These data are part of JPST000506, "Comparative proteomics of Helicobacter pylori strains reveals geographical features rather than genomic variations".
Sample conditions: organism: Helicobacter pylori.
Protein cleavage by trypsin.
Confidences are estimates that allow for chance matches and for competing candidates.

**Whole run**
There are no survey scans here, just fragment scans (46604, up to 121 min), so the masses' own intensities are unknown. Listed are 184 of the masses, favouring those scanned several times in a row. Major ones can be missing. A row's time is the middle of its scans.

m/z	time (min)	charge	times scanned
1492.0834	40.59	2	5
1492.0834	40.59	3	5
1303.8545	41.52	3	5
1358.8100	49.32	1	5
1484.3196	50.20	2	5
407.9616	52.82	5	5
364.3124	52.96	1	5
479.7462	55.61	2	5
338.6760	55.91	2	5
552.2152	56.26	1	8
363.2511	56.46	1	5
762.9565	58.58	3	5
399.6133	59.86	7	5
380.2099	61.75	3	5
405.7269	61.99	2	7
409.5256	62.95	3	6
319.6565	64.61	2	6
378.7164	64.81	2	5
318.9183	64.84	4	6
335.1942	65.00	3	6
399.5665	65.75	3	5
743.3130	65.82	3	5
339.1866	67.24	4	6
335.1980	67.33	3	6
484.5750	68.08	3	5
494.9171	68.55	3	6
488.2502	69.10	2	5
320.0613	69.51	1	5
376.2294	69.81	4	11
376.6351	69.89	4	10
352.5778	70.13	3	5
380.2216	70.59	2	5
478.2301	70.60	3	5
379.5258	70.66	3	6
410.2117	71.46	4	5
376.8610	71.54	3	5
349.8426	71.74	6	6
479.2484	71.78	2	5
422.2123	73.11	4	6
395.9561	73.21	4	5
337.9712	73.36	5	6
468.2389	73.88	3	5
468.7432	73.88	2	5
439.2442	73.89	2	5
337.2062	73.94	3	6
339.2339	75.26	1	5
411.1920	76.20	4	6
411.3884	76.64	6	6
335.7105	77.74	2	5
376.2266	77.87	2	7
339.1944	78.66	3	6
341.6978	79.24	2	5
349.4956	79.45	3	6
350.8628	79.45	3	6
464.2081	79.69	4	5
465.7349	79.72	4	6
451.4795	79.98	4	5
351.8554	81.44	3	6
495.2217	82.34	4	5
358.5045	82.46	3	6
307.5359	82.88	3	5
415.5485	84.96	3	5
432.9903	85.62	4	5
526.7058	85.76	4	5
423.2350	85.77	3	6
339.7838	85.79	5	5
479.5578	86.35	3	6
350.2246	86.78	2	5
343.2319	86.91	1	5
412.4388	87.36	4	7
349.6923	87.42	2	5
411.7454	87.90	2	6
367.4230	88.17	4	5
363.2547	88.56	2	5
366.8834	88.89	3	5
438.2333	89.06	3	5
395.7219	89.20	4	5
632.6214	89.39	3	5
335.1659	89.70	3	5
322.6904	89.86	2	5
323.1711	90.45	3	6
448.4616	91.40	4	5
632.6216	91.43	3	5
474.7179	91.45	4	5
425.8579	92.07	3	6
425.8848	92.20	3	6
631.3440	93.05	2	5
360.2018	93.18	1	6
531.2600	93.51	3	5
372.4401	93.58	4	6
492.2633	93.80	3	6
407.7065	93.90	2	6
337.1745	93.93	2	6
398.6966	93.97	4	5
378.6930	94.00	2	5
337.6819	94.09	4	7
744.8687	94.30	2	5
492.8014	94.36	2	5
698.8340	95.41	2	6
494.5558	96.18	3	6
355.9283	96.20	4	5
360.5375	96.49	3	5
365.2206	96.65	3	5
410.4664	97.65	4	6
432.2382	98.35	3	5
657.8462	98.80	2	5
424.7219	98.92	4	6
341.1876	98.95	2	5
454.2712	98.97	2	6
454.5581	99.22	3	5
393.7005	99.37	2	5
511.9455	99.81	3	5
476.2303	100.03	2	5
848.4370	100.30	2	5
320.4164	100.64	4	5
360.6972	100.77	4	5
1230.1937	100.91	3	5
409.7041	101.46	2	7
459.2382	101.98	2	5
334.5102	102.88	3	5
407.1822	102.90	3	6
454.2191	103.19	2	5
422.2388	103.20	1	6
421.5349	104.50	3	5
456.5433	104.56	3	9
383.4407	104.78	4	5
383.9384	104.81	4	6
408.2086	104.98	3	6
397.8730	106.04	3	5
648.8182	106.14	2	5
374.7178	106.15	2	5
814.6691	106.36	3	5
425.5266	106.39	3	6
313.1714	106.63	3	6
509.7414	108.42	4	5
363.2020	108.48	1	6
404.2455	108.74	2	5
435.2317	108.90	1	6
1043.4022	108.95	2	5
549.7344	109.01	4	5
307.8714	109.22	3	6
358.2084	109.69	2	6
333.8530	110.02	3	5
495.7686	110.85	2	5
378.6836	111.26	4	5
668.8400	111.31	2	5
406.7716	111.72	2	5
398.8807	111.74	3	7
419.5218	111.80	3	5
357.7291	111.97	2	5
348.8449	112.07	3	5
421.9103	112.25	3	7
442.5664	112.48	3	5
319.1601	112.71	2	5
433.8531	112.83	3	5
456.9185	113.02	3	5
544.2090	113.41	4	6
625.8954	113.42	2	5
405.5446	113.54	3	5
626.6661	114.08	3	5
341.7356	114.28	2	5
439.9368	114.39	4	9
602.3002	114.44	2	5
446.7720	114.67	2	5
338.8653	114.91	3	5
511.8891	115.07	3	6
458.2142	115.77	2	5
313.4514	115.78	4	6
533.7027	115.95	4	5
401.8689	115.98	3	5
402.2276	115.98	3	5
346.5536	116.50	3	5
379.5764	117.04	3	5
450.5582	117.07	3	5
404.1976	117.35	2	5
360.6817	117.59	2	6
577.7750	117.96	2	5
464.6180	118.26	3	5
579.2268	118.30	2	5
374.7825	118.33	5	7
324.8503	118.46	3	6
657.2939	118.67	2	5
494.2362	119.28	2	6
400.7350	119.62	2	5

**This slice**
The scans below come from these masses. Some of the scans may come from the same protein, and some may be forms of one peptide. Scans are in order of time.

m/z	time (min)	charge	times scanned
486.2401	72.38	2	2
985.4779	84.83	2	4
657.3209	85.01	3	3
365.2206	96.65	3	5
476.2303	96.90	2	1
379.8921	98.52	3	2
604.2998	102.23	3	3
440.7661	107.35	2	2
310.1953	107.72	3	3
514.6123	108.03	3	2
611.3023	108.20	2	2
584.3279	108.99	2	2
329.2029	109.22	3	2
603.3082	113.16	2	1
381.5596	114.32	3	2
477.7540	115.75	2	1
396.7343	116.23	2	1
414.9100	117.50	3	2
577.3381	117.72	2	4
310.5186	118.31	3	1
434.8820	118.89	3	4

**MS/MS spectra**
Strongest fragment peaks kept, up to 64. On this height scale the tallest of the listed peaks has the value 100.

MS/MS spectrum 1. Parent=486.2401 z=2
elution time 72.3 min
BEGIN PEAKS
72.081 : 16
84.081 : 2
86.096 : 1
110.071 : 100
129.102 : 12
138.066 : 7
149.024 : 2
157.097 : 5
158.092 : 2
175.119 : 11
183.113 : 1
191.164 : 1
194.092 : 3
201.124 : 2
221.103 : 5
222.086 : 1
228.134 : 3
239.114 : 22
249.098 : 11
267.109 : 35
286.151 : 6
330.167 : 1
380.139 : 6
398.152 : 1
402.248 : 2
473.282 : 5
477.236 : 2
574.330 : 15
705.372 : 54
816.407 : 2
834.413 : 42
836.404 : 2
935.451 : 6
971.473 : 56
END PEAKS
Identified fragments: 175.119 [y1]; 402.248 [y3]; 473.282 [y4]; 574.330 [y5]; 705.372 [y6]; 834.413 [y7]; 267.109 [b2]; 398.152 [b3]; 158.092 [y1-17]; 286.151 [y2-17]; 816.407 [y7-18]; 249.098 [b2-18]; 380.139 [b3-18]; 239.114 [a2]; 477.236 [precursor-18^2+]; 971.473 [precursor]; 228.134 [int VQ]; 72.081 [immonium V]; 110.071 [immonium H]
Interpretation: HEMTAVQR (0.99)
Source protein: Thioredoxin reductase (trxB, P56431)

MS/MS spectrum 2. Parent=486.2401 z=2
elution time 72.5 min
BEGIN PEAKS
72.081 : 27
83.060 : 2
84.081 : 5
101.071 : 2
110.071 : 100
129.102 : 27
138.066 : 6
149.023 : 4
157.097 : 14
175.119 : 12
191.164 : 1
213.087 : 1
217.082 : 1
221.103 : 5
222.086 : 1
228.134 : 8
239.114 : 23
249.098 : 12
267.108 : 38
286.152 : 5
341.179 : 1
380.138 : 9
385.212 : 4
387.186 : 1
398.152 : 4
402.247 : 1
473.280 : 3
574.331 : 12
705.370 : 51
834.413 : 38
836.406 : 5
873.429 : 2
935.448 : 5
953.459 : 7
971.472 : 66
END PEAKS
Same precursor as scan 1 and at about the same time. Recurring here: that scan's b2, b3, y1, y3, y4, y5, y6 and y7.
Identified fragments: 175.119 [y1]; 402.247 [y3]; 473.280 [y4]; 574.331 [y5]; 705.370 [y6]; 834.413 [y7]; 267.108 [b2]; 398.152 [b3]; 286.152 [y2-17]; 249.098 [b2-18]; 380.138 [b3-18]; 239.114 [a2]; 971.472 [precursor]; 228.134 [int VQ]; 72.081 [immonium V]; 101.071 [immonium Q]; 110.071 [immonium H]
Interpretation: HEMTAVQR (0.99)
Source protein: Thioredoxin reductase (trxB, P56431)

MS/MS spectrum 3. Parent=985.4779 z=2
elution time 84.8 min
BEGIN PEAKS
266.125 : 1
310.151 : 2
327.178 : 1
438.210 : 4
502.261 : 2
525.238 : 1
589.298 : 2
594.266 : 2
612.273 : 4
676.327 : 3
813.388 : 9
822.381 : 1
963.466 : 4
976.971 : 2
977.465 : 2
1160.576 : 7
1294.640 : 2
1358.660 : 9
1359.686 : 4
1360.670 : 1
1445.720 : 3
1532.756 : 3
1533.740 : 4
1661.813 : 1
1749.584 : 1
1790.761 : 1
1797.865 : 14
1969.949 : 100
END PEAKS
Identified fragments: 502.261 [y4]; 589.298 [y5]; 676.327 [y6]; 813.388 [y7]; 1160.576 [y10]; 1358.660 [y12]; 1445.720 [y13]; 1532.756 [y14]; 1797.865 [y16]; 310.151 [b3]; 438.210 [b4]; 525.238 [b5]; 612.273 [b6]; 1294.640 [b12]; 822.381 [y15-17^2+]; 594.266 [b6-18]; 976.971 [precursor-17^2+]; 1969.949 [precursor]; 977.465 [precursor-17^2+ isotope]
Interpretation: TAHQSSPTPHIHSSPTER (0.99)
Source protein: Cell division protein FtsA (ftsA, O25629)

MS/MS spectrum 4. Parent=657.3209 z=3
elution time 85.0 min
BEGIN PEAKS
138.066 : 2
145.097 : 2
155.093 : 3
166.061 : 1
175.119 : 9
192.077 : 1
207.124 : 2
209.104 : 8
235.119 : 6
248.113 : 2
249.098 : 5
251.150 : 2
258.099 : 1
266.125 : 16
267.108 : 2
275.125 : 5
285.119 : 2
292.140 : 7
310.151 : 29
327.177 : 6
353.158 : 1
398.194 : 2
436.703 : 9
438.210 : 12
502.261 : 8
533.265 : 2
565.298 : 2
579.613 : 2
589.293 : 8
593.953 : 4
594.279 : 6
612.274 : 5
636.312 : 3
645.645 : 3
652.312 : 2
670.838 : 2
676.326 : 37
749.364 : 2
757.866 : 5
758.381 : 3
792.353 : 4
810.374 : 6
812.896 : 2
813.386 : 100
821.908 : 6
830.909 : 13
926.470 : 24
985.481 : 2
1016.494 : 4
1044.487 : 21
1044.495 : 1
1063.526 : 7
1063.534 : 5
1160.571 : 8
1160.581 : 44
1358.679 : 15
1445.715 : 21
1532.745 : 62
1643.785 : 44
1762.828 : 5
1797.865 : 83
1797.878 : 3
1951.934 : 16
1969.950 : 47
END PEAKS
The same neutral mass as scan 3, at another charge and at about the same time. The peaks in common include scan 3's y5, y6, y7, y10, y12, y13, y14 and y16.
Identified fragments: 175.119 [y1]; 502.261 [y4]; 589.293 [y5]; 676.326 [y6]; 813.386 [y7]; 926.470 [y8]; 1063.526 [y9]; 1160.581 [y10]; 1358.679 [y12]; 1445.715 [y13]; 1532.745 [y14]; 830.909 [y15^2+]; 1797.865 [y16]; 310.151 [b3]; 438.210 [b4]; 612.274 [b6]; 810.374 [b8]; 1044.487 [b10]; 398.194 [y7-18^2+]; 670.838 [y12-18^2+]; 757.866 [y14-18^2+]; 1643.785 [y15-17]; 821.908 [y15-18^2+]; 292.140 [b3-18]; 145.097 [a2]; 1016.494 [a10]; 985.481 [precursor^2+]; 1969.950 [precursor]; 207.124 [int PH-28]; 209.104 [int AH]; 235.119 [int PH]; 251.150 [int HI]; 266.125 [int HQ]; 353.158 [int HQS]
Interpretation: TAHQSSPTPHIHSSPTER (0.99)
Source protein: Cell division protein FtsA (ftsA, O25629)

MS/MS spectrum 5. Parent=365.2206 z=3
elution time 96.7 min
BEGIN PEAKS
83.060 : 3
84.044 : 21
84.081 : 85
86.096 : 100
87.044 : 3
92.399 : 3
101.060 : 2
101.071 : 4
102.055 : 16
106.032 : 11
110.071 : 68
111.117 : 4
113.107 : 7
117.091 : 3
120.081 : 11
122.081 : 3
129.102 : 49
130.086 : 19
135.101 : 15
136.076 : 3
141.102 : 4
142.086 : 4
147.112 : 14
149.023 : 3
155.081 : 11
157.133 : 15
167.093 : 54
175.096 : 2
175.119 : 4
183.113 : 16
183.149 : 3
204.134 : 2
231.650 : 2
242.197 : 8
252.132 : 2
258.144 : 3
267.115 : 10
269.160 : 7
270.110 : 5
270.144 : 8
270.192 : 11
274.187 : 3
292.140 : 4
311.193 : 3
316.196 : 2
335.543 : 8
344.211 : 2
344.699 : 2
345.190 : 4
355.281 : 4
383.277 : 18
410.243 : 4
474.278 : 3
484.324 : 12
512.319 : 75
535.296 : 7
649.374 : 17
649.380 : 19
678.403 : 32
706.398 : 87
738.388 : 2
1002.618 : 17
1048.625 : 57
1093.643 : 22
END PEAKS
Identified fragments: 147.112 [y1]; 270.192 [b2]; 383.277 [b3]; 512.319 [b4]; 706.398 [b5]; 410.243 [b6^2+]; 474.278 [b7^2+]; 129.102 [y1-18]; 130.086 [y1-17]; 258.144 [y2-17]; 344.699 [b5-18^2+]; 345.190 [b5-17^2+]; 242.197 [a2]; 355.281 [a3]; 484.324 [a4]; 678.403 [a5]; 1093.643 [precursor]; 84.044 [immonium E-18]; 84.081 [immonium K-17]; 86.096 [immonium L/I]; 101.071 [immonium Q]; 102.055 [immonium E]; 110.071 [immonium H]
Interpretation: RILEH(cam)IQK (0.75)
Source protein: Fumarate reductase flavoprotein subunit (frdA, O06913), if the peptide is right

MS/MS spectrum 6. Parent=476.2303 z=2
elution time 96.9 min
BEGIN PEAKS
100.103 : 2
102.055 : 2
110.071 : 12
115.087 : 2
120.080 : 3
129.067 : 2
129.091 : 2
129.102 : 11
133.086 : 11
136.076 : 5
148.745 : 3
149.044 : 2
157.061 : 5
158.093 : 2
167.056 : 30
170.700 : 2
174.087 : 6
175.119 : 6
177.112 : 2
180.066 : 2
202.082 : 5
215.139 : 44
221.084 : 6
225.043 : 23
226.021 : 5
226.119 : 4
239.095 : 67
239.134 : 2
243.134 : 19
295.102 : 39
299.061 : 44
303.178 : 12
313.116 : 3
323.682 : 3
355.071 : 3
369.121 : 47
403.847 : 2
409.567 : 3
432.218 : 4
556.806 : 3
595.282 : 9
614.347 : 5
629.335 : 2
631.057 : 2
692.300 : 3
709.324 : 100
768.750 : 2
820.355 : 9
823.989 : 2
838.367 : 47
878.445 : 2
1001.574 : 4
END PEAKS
Identified fragments: 175.119 [y1]; 303.178 [y2]; 432.218 [y3]; 595.282 [y4]; 709.324 [y5]; 838.367 [y6]; 243.134 [b2]; 158.093 [y1-17]; 692.300 [y5-17]; 820.355 [y6-18]; 215.139 [a2]; 102.055 [immonium E]; 136.076 [immonium Y]
Interpretation: IENYEQR (0.99)
Source protein: Aconitate hydratase B (acnB, Q9ZL64)

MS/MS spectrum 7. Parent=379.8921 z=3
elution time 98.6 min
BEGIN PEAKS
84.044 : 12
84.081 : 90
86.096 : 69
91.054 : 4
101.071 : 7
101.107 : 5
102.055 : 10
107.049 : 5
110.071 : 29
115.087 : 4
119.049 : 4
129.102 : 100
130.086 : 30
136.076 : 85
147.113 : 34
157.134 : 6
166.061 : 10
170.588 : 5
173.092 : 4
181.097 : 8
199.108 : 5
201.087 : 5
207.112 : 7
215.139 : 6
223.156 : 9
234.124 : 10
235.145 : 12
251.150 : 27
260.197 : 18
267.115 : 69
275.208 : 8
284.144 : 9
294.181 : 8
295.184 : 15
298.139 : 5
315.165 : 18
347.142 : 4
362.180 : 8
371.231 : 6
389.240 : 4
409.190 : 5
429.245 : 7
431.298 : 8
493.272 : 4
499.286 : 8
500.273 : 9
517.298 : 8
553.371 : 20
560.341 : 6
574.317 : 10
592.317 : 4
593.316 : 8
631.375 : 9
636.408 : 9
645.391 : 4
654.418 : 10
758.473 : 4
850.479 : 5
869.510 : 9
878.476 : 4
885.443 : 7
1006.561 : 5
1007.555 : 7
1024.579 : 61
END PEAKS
Identified fragments: 147.113 [y1]; 260.197 [y2]; 389.240 [y3]; 517.298 [y4]; 645.391 [y5]; 758.473 [y6]; 1024.579 [y8]; 251.150 [b2]; 493.272 [b4]; 878.476 [b7]; 129.102 [y1-18]; 130.086 [y1-17]; 371.231 [y3-18]; 499.286 [y4-18]; 500.273 [y4-17]; 869.510 [y7-18]; 1006.561 [y8-18]; 1007.555 [y8-17]; 362.180 [b3-18]; 223.156 [a2]; 850.479 [a7]; 84.044 [immonium E-18]; 84.081 [immonium K-17]; 86.096 [immonium L/I]; 101.071 [immonium Q]; 101.107 [immonium K]; 102.055 [immonium E]; 110.071 [immonium H]
Interpretation: LHEIKQELK (0.99)
Source protein: RNA-binding protein KhpB N-terminal domain-containing protein (HPATCC43504_01599, A0AAD1G4L4)

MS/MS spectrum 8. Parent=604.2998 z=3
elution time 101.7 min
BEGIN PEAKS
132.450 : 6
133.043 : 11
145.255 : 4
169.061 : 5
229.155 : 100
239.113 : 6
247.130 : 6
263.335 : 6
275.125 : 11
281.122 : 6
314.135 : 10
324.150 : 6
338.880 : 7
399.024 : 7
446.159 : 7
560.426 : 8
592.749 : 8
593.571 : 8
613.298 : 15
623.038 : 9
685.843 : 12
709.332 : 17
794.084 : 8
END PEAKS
Identified fragments: no ion series assigned
Interpretation: unknown

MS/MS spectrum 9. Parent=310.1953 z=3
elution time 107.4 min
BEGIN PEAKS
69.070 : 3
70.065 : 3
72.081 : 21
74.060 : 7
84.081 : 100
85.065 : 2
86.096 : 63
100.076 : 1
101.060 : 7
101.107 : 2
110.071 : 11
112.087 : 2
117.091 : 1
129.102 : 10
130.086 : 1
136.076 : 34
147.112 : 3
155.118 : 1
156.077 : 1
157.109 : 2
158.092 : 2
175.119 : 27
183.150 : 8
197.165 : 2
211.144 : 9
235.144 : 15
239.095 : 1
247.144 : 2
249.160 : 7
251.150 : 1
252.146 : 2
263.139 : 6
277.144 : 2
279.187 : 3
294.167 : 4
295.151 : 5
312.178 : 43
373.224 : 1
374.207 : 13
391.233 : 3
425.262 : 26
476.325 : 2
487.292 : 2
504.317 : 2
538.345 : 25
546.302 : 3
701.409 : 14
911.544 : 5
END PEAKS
Identified fragments: 175.119 [y1]; 312.178 [y2]; 425.262 [y3]; 538.345 [y4]; 701.409 [y5]; 391.233 [b3]; 504.317 [b4]; 157.109 [y1-18]; 158.092 [y1-17]; 294.167 [y2-18]; 295.151 [y2-17]; 211.144 [b2-17]; 373.224 [b3-18]; 374.207 [b3-17]; 487.292 [b4-17]; 101.107 [a1]; 476.325 [a4]; 235.144 [int VY-28]; 251.150 [int IH]; 263.139 [int VY]; 72.081 [immonium V]; 84.081 [immonium K-17]; 86.096 [immonium L/I]; 110.071 [immonium H]; 112.087 [immonium R-17]; 136.076 [immonium Y]
Interpretation: KVYLIHR (0.99)
Source protein: Thioredoxin reductase (trxB, P56431)

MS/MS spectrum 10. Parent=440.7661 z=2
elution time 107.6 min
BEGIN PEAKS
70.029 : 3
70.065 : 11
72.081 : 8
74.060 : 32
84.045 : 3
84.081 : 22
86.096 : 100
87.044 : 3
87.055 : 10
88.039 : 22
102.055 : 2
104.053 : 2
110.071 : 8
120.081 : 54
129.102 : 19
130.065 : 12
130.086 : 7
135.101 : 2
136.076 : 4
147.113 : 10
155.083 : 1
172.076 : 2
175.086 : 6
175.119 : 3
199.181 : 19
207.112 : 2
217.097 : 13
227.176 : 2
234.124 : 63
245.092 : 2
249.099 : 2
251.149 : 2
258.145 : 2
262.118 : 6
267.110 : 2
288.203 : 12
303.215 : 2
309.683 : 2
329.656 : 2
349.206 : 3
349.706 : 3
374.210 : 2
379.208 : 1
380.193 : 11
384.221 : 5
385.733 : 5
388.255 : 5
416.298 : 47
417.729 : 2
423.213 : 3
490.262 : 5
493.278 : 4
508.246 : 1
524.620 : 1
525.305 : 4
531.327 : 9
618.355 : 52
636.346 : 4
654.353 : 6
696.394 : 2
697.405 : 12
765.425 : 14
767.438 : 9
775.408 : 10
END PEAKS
Identified fragments: 147.113 [y1]; 388.255 [y3]; 525.305 [y4]; 654.353 [y5]; 767.438 [y6]; 384.221 [y6^2+]; 227.176 [b2]; 493.278 [b4]; 129.102 [y1-18]; 130.086 [y1-17]; 258.145 [y2-17]; 636.346 [y5-18]; 199.181 [a2]; 379.208 [int HIQ]; 380.193 [int LEH]; 508.246 [int EHIQ]; 84.045 [immonium E-18]; 84.081 [immonium K-17]; 86.096 [immonium L/I]; 102.055 [immonium E]; 110.071 [immonium H]
Interpretation: ILEHIQK (0.60); else LLEHIQK (0.35)
The sequence fits with Ile and with Leu.
Source protein: Fumarate reductase flavoprotein subunit (frdA, O06913)

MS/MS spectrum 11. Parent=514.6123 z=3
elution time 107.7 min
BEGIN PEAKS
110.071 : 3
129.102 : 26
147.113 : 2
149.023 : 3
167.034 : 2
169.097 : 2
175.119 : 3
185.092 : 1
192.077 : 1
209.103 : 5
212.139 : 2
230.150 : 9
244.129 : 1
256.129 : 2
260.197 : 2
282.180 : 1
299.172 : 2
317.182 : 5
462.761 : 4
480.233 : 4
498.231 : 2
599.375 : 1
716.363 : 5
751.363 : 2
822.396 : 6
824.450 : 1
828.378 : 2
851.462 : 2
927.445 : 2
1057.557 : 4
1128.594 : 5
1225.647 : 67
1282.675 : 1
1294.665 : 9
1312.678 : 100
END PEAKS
Identified fragments: 175.119 [y1]; 716.363 [y5]; 1057.557 [y8]; 1128.594 [y9]; 1225.647 [y10]; 1312.678 [y11]; 230.150 [b2]; 317.182 [b3]; 828.378 [y6-17]; 927.445 [y7-17]; 1294.665 [y11-18]; 212.139 [b2-18]; 299.172 [b3-18]; 169.097 [int PA]; 185.092 [int SP]; 256.129 [int SPA]; 282.180 [int PAL]
Interpretation: TKSPALVEC(cam)PQRR (0.99)
Source protein: Small ribosomal subunit protein uS12 (rpsL, P0A0X4)

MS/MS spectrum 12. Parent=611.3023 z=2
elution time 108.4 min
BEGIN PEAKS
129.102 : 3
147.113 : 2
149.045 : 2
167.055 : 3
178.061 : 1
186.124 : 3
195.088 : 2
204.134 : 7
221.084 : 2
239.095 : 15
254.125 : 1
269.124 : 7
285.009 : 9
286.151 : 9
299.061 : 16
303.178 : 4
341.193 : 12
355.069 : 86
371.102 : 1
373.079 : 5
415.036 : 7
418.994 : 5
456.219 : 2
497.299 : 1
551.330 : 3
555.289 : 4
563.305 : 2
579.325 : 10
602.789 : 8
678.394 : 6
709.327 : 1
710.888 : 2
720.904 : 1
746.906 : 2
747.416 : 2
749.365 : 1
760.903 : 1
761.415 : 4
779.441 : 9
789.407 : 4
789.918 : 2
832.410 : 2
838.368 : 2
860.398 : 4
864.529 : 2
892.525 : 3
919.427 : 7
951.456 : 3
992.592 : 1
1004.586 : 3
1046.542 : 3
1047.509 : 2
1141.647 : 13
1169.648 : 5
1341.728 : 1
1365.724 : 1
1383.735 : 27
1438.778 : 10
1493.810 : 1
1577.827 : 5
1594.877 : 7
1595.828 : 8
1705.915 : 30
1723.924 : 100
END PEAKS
Relative to scan 6, this peptide measures about 270.14 Da heavier. The peaks in common include that scan's y2, y5 and y6.
Identified fragments: 303.178 [y2]; 709.327 [y5]; 838.368 [y6]; 951.456 [y7]; 919.427 [b7]; 286.151 [y2-17]; 254.125 [b2-17]; 602.789 [precursor-17^2+]
Interpretation: NRIENYEQR (0.90)
Source protein: Aconitate hydratase B (acnB, Q9ZL64)

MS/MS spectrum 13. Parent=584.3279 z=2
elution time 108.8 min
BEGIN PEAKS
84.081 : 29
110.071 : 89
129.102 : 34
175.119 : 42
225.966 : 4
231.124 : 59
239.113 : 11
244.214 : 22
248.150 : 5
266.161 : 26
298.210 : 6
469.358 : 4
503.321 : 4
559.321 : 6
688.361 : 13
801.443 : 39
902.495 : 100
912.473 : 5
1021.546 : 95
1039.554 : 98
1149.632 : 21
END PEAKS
Identified fragments: 175.119 [y1]; 559.321 [y5]; 688.361 [y6]; 801.443 [y7]; 902.495 [y8]; 1039.554 [y9]; 266.161 [b2]; 1021.546 [y9-18]; 248.150 [b2-18]; 239.113 [int HT]; 84.081 [immonium K-17]; 110.071 [immonium H]
Interpretation: KHTIEAVVDR (0.99)
Source protein: UvrABC system protein A (uvrA, P56474)

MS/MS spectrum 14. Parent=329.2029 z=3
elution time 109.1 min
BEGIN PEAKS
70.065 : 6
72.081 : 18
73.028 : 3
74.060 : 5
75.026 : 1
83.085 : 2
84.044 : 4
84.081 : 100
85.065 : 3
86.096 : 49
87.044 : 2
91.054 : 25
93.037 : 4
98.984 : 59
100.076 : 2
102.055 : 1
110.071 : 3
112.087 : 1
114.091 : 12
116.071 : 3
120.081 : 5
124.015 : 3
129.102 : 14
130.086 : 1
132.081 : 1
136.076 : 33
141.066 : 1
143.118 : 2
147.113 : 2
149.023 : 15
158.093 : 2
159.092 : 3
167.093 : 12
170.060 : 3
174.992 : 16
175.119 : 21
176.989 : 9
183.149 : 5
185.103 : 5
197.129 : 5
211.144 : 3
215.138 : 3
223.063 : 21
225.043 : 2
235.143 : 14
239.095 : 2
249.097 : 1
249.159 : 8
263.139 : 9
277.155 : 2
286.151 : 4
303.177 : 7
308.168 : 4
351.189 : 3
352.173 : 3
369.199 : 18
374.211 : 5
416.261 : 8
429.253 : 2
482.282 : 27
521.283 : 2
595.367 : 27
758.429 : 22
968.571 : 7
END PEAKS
Relative to scan 9, this peptide measures about 57.02 Da heavier. The peaks in common include that scan's y1. Moved by the same mass: scan 9's y2 to 369.199, y3 to 482.282, y4 to 595.367, y5 to 758.429.
Identified fragments: 175.119 [y1]; 369.199 [y2]; 185.103 [y2^2+]; 482.282 [y3]; 595.367 [y4]; 758.429 [y5]; 429.253 [y6^2+]; 158.093 [y1-17]; 351.189 [y2-18]; 352.173 [y2-17]; 211.144 [b2-17]; 374.211 [b3-17]; 72.081 [immonium V]; 84.081 [immonium K-17]; 86.096 [immonium L/I]; 110.071 [immonium H]; 112.087 [immonium R-17]; 136.076 [immonium Y]
Interpretation: KVYLIH(cam)R (0.90)
Source protein: Thioredoxin reductase (trxB, P56431)

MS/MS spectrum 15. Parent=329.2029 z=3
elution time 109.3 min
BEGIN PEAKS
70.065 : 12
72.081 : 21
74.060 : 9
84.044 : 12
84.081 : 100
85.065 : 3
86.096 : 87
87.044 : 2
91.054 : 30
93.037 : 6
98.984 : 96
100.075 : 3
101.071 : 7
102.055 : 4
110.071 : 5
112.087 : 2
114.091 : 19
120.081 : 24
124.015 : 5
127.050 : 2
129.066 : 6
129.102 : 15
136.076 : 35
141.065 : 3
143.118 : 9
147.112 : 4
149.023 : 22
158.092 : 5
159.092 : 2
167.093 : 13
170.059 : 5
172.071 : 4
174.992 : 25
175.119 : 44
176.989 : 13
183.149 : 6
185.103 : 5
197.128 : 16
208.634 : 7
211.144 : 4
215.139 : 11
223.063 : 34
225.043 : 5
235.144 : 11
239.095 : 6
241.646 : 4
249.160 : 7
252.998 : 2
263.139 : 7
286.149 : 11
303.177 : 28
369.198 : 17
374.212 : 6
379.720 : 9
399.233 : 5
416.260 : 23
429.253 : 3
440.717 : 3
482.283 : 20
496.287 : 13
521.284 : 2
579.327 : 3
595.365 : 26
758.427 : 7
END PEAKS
Same precursor as scan 14 and at about the same time. Recurring here: scan 14's y1, y2, y2^2+, y3, y4, y5 and y6^2+.
Identified fragments: 175.119 [y1]; 369.198 [y2]; 185.103 [y2^2+]; 482.283 [y3]; 241.646 [y3^2+]; 595.365 [y4]; 758.427 [y5]; 379.720 [y5^2+]; 429.253 [y6^2+]; 158.092 [y1-17]; 211.144 [b2-17]; 374.212 [b3-17]; 72.081 [immonium V]; 84.081 [immonium K-17]; 86.096 [immonium L/I]; 110.071 [immonium H]; 112.087 [immonium R-17]; 136.076 [immonium Y]
Interpretation: KVYLIH(cam)R (0.90)
Source protein: Thioredoxin reductase (trxB, P56431)

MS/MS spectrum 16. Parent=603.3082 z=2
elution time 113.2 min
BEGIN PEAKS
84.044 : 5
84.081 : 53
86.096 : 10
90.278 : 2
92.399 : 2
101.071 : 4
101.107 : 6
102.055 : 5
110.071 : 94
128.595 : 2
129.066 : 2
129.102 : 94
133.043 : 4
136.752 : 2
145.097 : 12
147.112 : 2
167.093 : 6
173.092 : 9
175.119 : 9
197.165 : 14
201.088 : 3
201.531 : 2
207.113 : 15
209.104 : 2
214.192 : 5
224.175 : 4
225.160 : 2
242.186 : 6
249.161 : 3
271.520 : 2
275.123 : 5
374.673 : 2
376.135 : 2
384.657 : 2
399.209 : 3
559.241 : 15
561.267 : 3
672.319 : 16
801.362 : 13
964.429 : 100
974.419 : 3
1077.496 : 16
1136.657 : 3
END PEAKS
Identified fragments: 175.119 [y1]; 399.209 [y3]; 559.241 [y4]; 672.319 [y5]; 801.362 [y6]; 964.429 [y7]; 1077.496 [y8]; 242.186 [b2]; 224.175 [b2-18]; 225.160 [b2-17]; 101.107 [a1]; 214.192 [a2]; 84.044 [immonium E-18]; 84.081 [immonium K-17]; 86.096 [immonium L/I]; 102.055 [immonium E]; 110.071 [immonium H]; 133.043 [immonium C(cam)]
Interpretation: KIYEIC(cam)SHR (0.99)
Source protein: Valine--tRNA ligase (valS, A0AAE7PJ25)

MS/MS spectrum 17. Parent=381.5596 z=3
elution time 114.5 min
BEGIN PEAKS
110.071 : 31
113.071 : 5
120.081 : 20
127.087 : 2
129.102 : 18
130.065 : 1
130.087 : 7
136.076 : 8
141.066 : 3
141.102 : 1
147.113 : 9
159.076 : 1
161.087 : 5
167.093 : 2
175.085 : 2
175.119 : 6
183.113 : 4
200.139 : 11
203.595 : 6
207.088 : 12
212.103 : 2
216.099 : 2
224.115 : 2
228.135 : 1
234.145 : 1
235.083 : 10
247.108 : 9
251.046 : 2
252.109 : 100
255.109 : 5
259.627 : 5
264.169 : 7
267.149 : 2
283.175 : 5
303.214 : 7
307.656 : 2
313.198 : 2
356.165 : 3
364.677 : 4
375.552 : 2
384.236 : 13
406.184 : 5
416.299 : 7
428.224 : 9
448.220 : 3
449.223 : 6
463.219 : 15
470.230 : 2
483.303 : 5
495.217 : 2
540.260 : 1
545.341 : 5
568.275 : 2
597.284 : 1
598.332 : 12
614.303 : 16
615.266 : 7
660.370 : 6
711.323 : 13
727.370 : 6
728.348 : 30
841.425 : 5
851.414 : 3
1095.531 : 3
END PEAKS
Identified fragments: 175.119 [y1]; 303.214 [y2]; 416.299 [y3]; 545.341 [y4]; 660.370 [y5]; 313.198 [b2]; 384.236 [b3]; 483.303 [b4]; 598.332 [b5]; 727.370 [b6]; 200.139 [y3-17^2+]; 264.169 [y4-18^2+]; 375.552 [precursor-18^3+]
Interpretation: (cam)-RVAVDELKR (0.60)
Source protein: CopG family transcriptional regulator (EC547_02820, A0AB37V0A3), if the peptide is right

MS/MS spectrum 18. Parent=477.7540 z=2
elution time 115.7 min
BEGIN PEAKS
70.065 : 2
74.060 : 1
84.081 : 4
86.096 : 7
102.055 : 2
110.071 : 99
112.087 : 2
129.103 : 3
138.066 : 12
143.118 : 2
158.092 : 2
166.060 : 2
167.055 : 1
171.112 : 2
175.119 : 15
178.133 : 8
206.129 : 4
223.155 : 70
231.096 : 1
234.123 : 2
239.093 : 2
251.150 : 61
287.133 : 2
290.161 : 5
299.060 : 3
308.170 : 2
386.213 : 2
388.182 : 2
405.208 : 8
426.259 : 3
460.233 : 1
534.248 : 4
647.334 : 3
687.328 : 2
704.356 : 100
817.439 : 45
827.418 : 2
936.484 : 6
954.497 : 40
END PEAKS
Identified fragments: 175.119 [y1]; 405.208 [y3]; 534.248 [y4]; 647.334 [y5]; 704.356 [y6]; 817.439 [y7]; 251.150 [b2]; 308.170 [b3]; 158.092 [y1-17]; 287.133 [y2-17]; 388.182 [y3-17]; 687.328 [y6-17]; 290.161 [b3-18]; 223.155 [a2]; 954.497 [precursor]; 143.118 [int LG-28]; 171.112 [int LG]; 231.096 [int ET]; 74.060 [immonium T]; 86.096 [immonium L/I]; 102.055 [immonium E]; 110.071 [immonium H]; 112.087 [immonium R-17]
Interpretation: HLGLETER (0.99)
Source protein: UDP-MurNac-pentapeptide presynthetase MurF (BIZ48_04145, A0A1Q9J9S4)

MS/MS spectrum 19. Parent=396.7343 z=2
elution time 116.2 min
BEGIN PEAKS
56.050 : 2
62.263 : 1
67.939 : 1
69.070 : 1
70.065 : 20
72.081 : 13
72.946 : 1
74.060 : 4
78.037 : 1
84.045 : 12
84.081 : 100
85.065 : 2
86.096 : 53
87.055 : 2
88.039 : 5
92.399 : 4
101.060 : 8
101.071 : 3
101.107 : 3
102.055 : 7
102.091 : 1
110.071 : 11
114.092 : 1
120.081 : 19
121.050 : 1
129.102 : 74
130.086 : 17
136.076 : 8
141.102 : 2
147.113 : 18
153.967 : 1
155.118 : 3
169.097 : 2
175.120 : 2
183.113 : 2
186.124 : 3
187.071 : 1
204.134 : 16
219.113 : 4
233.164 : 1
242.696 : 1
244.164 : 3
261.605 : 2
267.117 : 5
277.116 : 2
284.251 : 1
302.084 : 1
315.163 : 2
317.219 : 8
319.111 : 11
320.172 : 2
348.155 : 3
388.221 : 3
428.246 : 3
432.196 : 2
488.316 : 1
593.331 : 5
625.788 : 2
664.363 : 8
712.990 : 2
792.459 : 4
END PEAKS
Identified fragments: 147.113 [y1]; 204.134 [y2]; 317.219 [y3]; 593.331 [y5]; 664.363 [y6]; 129.102 [y1-18]; 130.086 [y1-17]; 186.124 [y2-18]; 428.246 [y4-18]; 183.113 [b2-17]; 315.163 [b6-17^2+]; 101.107 [a1]; 388.221 [precursor-17^2+]; 792.459 [precursor]; 348.155 [int AFE]; 84.045 [immonium E-18]; 84.081 [immonium K-17]; 86.096 [immonium L/I]; 102.055 [immonium E]; 120.081 [immonium F]
Interpretation: KAFEIGK (0.85)
Source protein: 2-oxoglutarate-acceptor oxidoreductase subunitOorC (HPATCC43504_00788, A0AAD1DCR5)

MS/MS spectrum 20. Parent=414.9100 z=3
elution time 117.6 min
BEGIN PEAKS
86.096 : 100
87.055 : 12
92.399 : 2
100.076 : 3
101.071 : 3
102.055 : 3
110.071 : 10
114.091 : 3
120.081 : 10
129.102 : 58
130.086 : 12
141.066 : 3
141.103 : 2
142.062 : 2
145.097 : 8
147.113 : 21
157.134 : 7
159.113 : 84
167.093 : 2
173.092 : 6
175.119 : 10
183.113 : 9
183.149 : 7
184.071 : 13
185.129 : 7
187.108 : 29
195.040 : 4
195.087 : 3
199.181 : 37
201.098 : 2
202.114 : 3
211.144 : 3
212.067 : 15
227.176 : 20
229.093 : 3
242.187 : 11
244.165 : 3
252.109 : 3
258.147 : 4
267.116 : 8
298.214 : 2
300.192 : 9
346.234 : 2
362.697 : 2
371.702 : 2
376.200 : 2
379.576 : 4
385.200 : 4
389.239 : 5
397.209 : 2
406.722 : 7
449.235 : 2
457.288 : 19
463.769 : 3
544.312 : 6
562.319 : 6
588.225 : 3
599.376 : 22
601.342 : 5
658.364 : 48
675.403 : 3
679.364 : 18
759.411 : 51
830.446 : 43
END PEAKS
Identified fragments: 175.119 [y1]; 457.288 [y3]; 601.342 [y5]; 658.364 [y6]; 759.411 [y7]; 830.446 [y8]; 187.108 [b2]; 300.192 [b3]; 406.722 [y8-18^2+]; 159.113 [a2]; 145.097 [int AT-28]; 157.134 [int IA-28]; 173.092 [int AT]; 185.129 [int IA]; 199.181 [int II-28]; 227.176 [int II]; 298.214 [int IIA]; 86.096 [immonium L/I]
Interpretation: SVIIATGGSPK(cam)R (0.75)
Source protein: Thioredoxin reductase (trxB, P56431), if the peptide is right

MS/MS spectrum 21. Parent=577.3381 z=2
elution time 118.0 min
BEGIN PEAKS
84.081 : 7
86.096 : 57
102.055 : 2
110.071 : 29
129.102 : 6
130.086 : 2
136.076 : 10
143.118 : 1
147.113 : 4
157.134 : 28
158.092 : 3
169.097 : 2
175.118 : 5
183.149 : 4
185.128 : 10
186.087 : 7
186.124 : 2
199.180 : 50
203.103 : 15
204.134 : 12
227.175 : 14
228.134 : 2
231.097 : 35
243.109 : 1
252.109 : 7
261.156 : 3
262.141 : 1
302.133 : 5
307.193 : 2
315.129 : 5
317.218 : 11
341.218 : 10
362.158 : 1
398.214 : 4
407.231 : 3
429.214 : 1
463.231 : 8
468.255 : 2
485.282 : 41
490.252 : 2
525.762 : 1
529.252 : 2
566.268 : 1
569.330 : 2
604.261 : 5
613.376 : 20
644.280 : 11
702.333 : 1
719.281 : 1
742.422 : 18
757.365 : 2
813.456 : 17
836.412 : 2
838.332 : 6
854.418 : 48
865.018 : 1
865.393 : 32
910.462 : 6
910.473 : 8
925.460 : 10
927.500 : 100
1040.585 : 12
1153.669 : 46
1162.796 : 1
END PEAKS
Identified fragments: 175.118 [y1]; 485.282 [y4]; 613.376 [y5]; 307.193 [y5^2+]; 742.422 [y6]; 813.456 [y7]; 407.231 [y7^2+]; 927.500 [y8]; 1040.585 [y9]; 227.175 [b2]; 341.218 [b3]; 158.092 [y1-17]; 468.255 [y4-17]; 910.473 [y8-17]; 199.180 [a2]; 1153.669 [precursor]; 186.087 [int NA]; 228.134 [int IN]; 315.129 [int NAE]; 84.081 [immonium K-17]; 86.096 [immonium L/I]; 102.055 [immonium E]
Interpretation: LINAEKPNVR (0.99)
Source protein: ATP-dependent zinc metalloprotease FtsH (ftsH, P71408)

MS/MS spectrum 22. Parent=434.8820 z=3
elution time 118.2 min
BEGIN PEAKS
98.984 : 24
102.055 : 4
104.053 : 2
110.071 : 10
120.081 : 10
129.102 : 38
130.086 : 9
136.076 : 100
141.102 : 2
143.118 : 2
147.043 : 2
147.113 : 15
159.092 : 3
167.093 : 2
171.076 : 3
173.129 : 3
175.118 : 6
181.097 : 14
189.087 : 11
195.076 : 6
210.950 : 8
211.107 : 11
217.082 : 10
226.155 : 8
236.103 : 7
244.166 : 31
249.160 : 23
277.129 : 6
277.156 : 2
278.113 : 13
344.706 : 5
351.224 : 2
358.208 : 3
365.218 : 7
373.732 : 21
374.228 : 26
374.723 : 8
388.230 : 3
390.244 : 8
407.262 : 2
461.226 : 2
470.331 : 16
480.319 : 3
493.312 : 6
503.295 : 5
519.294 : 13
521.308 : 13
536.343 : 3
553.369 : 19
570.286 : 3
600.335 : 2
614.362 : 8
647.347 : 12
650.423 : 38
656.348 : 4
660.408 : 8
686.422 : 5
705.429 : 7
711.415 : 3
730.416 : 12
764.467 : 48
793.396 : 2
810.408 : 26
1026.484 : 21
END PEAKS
Identified fragments: 147.113 [y1]; 390.244 [y3]; 519.294 [y4]; 647.347 [y5]; 810.408 [y6]; 1026.484 [y8]; 570.286 [y9^2+]; 277.156 [b2]; 129.102 [y1-18]; 130.086 [y1-17]; 461.226 [y7-18^2+]; 249.160 [a2]; 102.055 [immonium E]; 136.076 [immonium Y]
Interpretation: YLSEYQESRK (0.99)
Source protein: Uroporphyrinogen decarboxylase (hemE, O25325)

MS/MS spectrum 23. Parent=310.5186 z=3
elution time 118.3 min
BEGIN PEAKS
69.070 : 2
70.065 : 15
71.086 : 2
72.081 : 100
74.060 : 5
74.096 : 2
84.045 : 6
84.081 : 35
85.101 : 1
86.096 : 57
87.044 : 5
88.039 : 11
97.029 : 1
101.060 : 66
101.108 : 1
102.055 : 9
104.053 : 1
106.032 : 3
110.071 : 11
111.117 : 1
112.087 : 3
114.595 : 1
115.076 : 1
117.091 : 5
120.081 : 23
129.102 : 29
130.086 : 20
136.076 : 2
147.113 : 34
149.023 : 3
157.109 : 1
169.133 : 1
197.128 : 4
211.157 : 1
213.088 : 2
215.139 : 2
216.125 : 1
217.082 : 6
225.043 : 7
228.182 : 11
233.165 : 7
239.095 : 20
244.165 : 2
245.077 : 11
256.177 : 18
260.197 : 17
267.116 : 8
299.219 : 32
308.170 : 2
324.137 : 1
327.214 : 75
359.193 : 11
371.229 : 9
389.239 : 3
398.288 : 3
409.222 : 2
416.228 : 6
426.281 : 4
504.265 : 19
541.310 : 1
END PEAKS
Identified fragments: 147.113 [y1]; 74.060 [y1^2+]; 260.197 [y2]; 389.239 [y3]; 504.265 [y4]; 256.177 [b2]; 327.214 [b3]; 426.281 [b4]; 541.310 [b5]; 129.102 [y1-18]; 130.086 [y1-17]; 371.229 [y3-18]; 120.081 [b2-17^2+]; 228.182 [a2]; 299.219 [a3]; 398.288 [a4]; 217.082 [int DE-28]; 245.077 [int DE]; 72.081 [immonium V]; 84.045 [immonium E-18]; 84.081 [immonium K-17]; 86.096 [immonium L/I]; 88.039 [immonium D]; 101.108 [immonium K]; 102.055 [immonium E]; 112.087 [immonium R-17]
Interpretation: RVAVDELK (0.99)
Source protein: CopG family transcriptional regulator (EC547_02820, A0AB37V0A3)

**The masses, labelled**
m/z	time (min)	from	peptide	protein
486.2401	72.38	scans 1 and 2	HEMTAVQR	trxB
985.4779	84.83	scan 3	TAHQSSPTPHIHSSPTER	ftsA
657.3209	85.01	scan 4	TAHQSSPTPHIHSSPTER	ftsA
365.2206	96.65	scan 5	RILEH(cam)IQK (uncertain)	frdA, if the peptide is right
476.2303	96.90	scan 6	IENYEQR	acnB
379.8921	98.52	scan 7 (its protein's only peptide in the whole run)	LHEIKQELK	RNA-binding protein KhpB N-terminal domain-containing protein (A0AAD1G4L4) (rests on one peptide)
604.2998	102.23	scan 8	unknown	-
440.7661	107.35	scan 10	ILEHIQK (I or L uncertain)	frdA
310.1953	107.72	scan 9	KVYLIHR	trxB
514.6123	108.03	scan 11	TKSPALVEC(cam)PQRR	rpsL
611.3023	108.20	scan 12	NRIENYEQR	acnB
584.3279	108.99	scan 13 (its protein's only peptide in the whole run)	KHTIEAVVDR	uvrA (rests on one peptide)
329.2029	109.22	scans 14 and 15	KVYLIH(cam)R	trxB
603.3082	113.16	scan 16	KIYEIC(cam)SHR	valS
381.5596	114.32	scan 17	(cam)-RVAVDELKR (uncertain)	CopG family transcriptional regulator (A0AB37V0A3), if the peptide is right
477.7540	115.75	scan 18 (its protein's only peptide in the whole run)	HLGLETER	UDP-MurNac-pentapeptide presynthetase MurF (A0A1Q9J9S4) (rests on one peptide)
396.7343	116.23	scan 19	KAFEIGK	2-oxoglutarate-acceptor oxidoreductase subunitOorC (A0AAD1DCR5)
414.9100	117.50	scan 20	SVIIATGGSPK(cam)R (uncertain)	trxB, if the peptide is right
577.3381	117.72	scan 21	LINAEKPNVR	ftsH
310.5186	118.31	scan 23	RVAVDELK	CopG family transcriptional regulator (A0AB37V0A3)
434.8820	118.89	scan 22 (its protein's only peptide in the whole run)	YLSEYQESRK	hemE (rests on one peptide)

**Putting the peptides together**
- Scans 1, 2, 9, 14 and 15: 2 peptides of Thioredoxin reductase (trxB, P56431). These scans cover residues 76-83 and 168-174 of its 311 residues. Scan 20 may belong here too.
- Scans 6 and 12: 2 peptides of Aconitate hydratase B (acnB, Q9ZL64). These scans cover residues 207-215 of its 852 residues.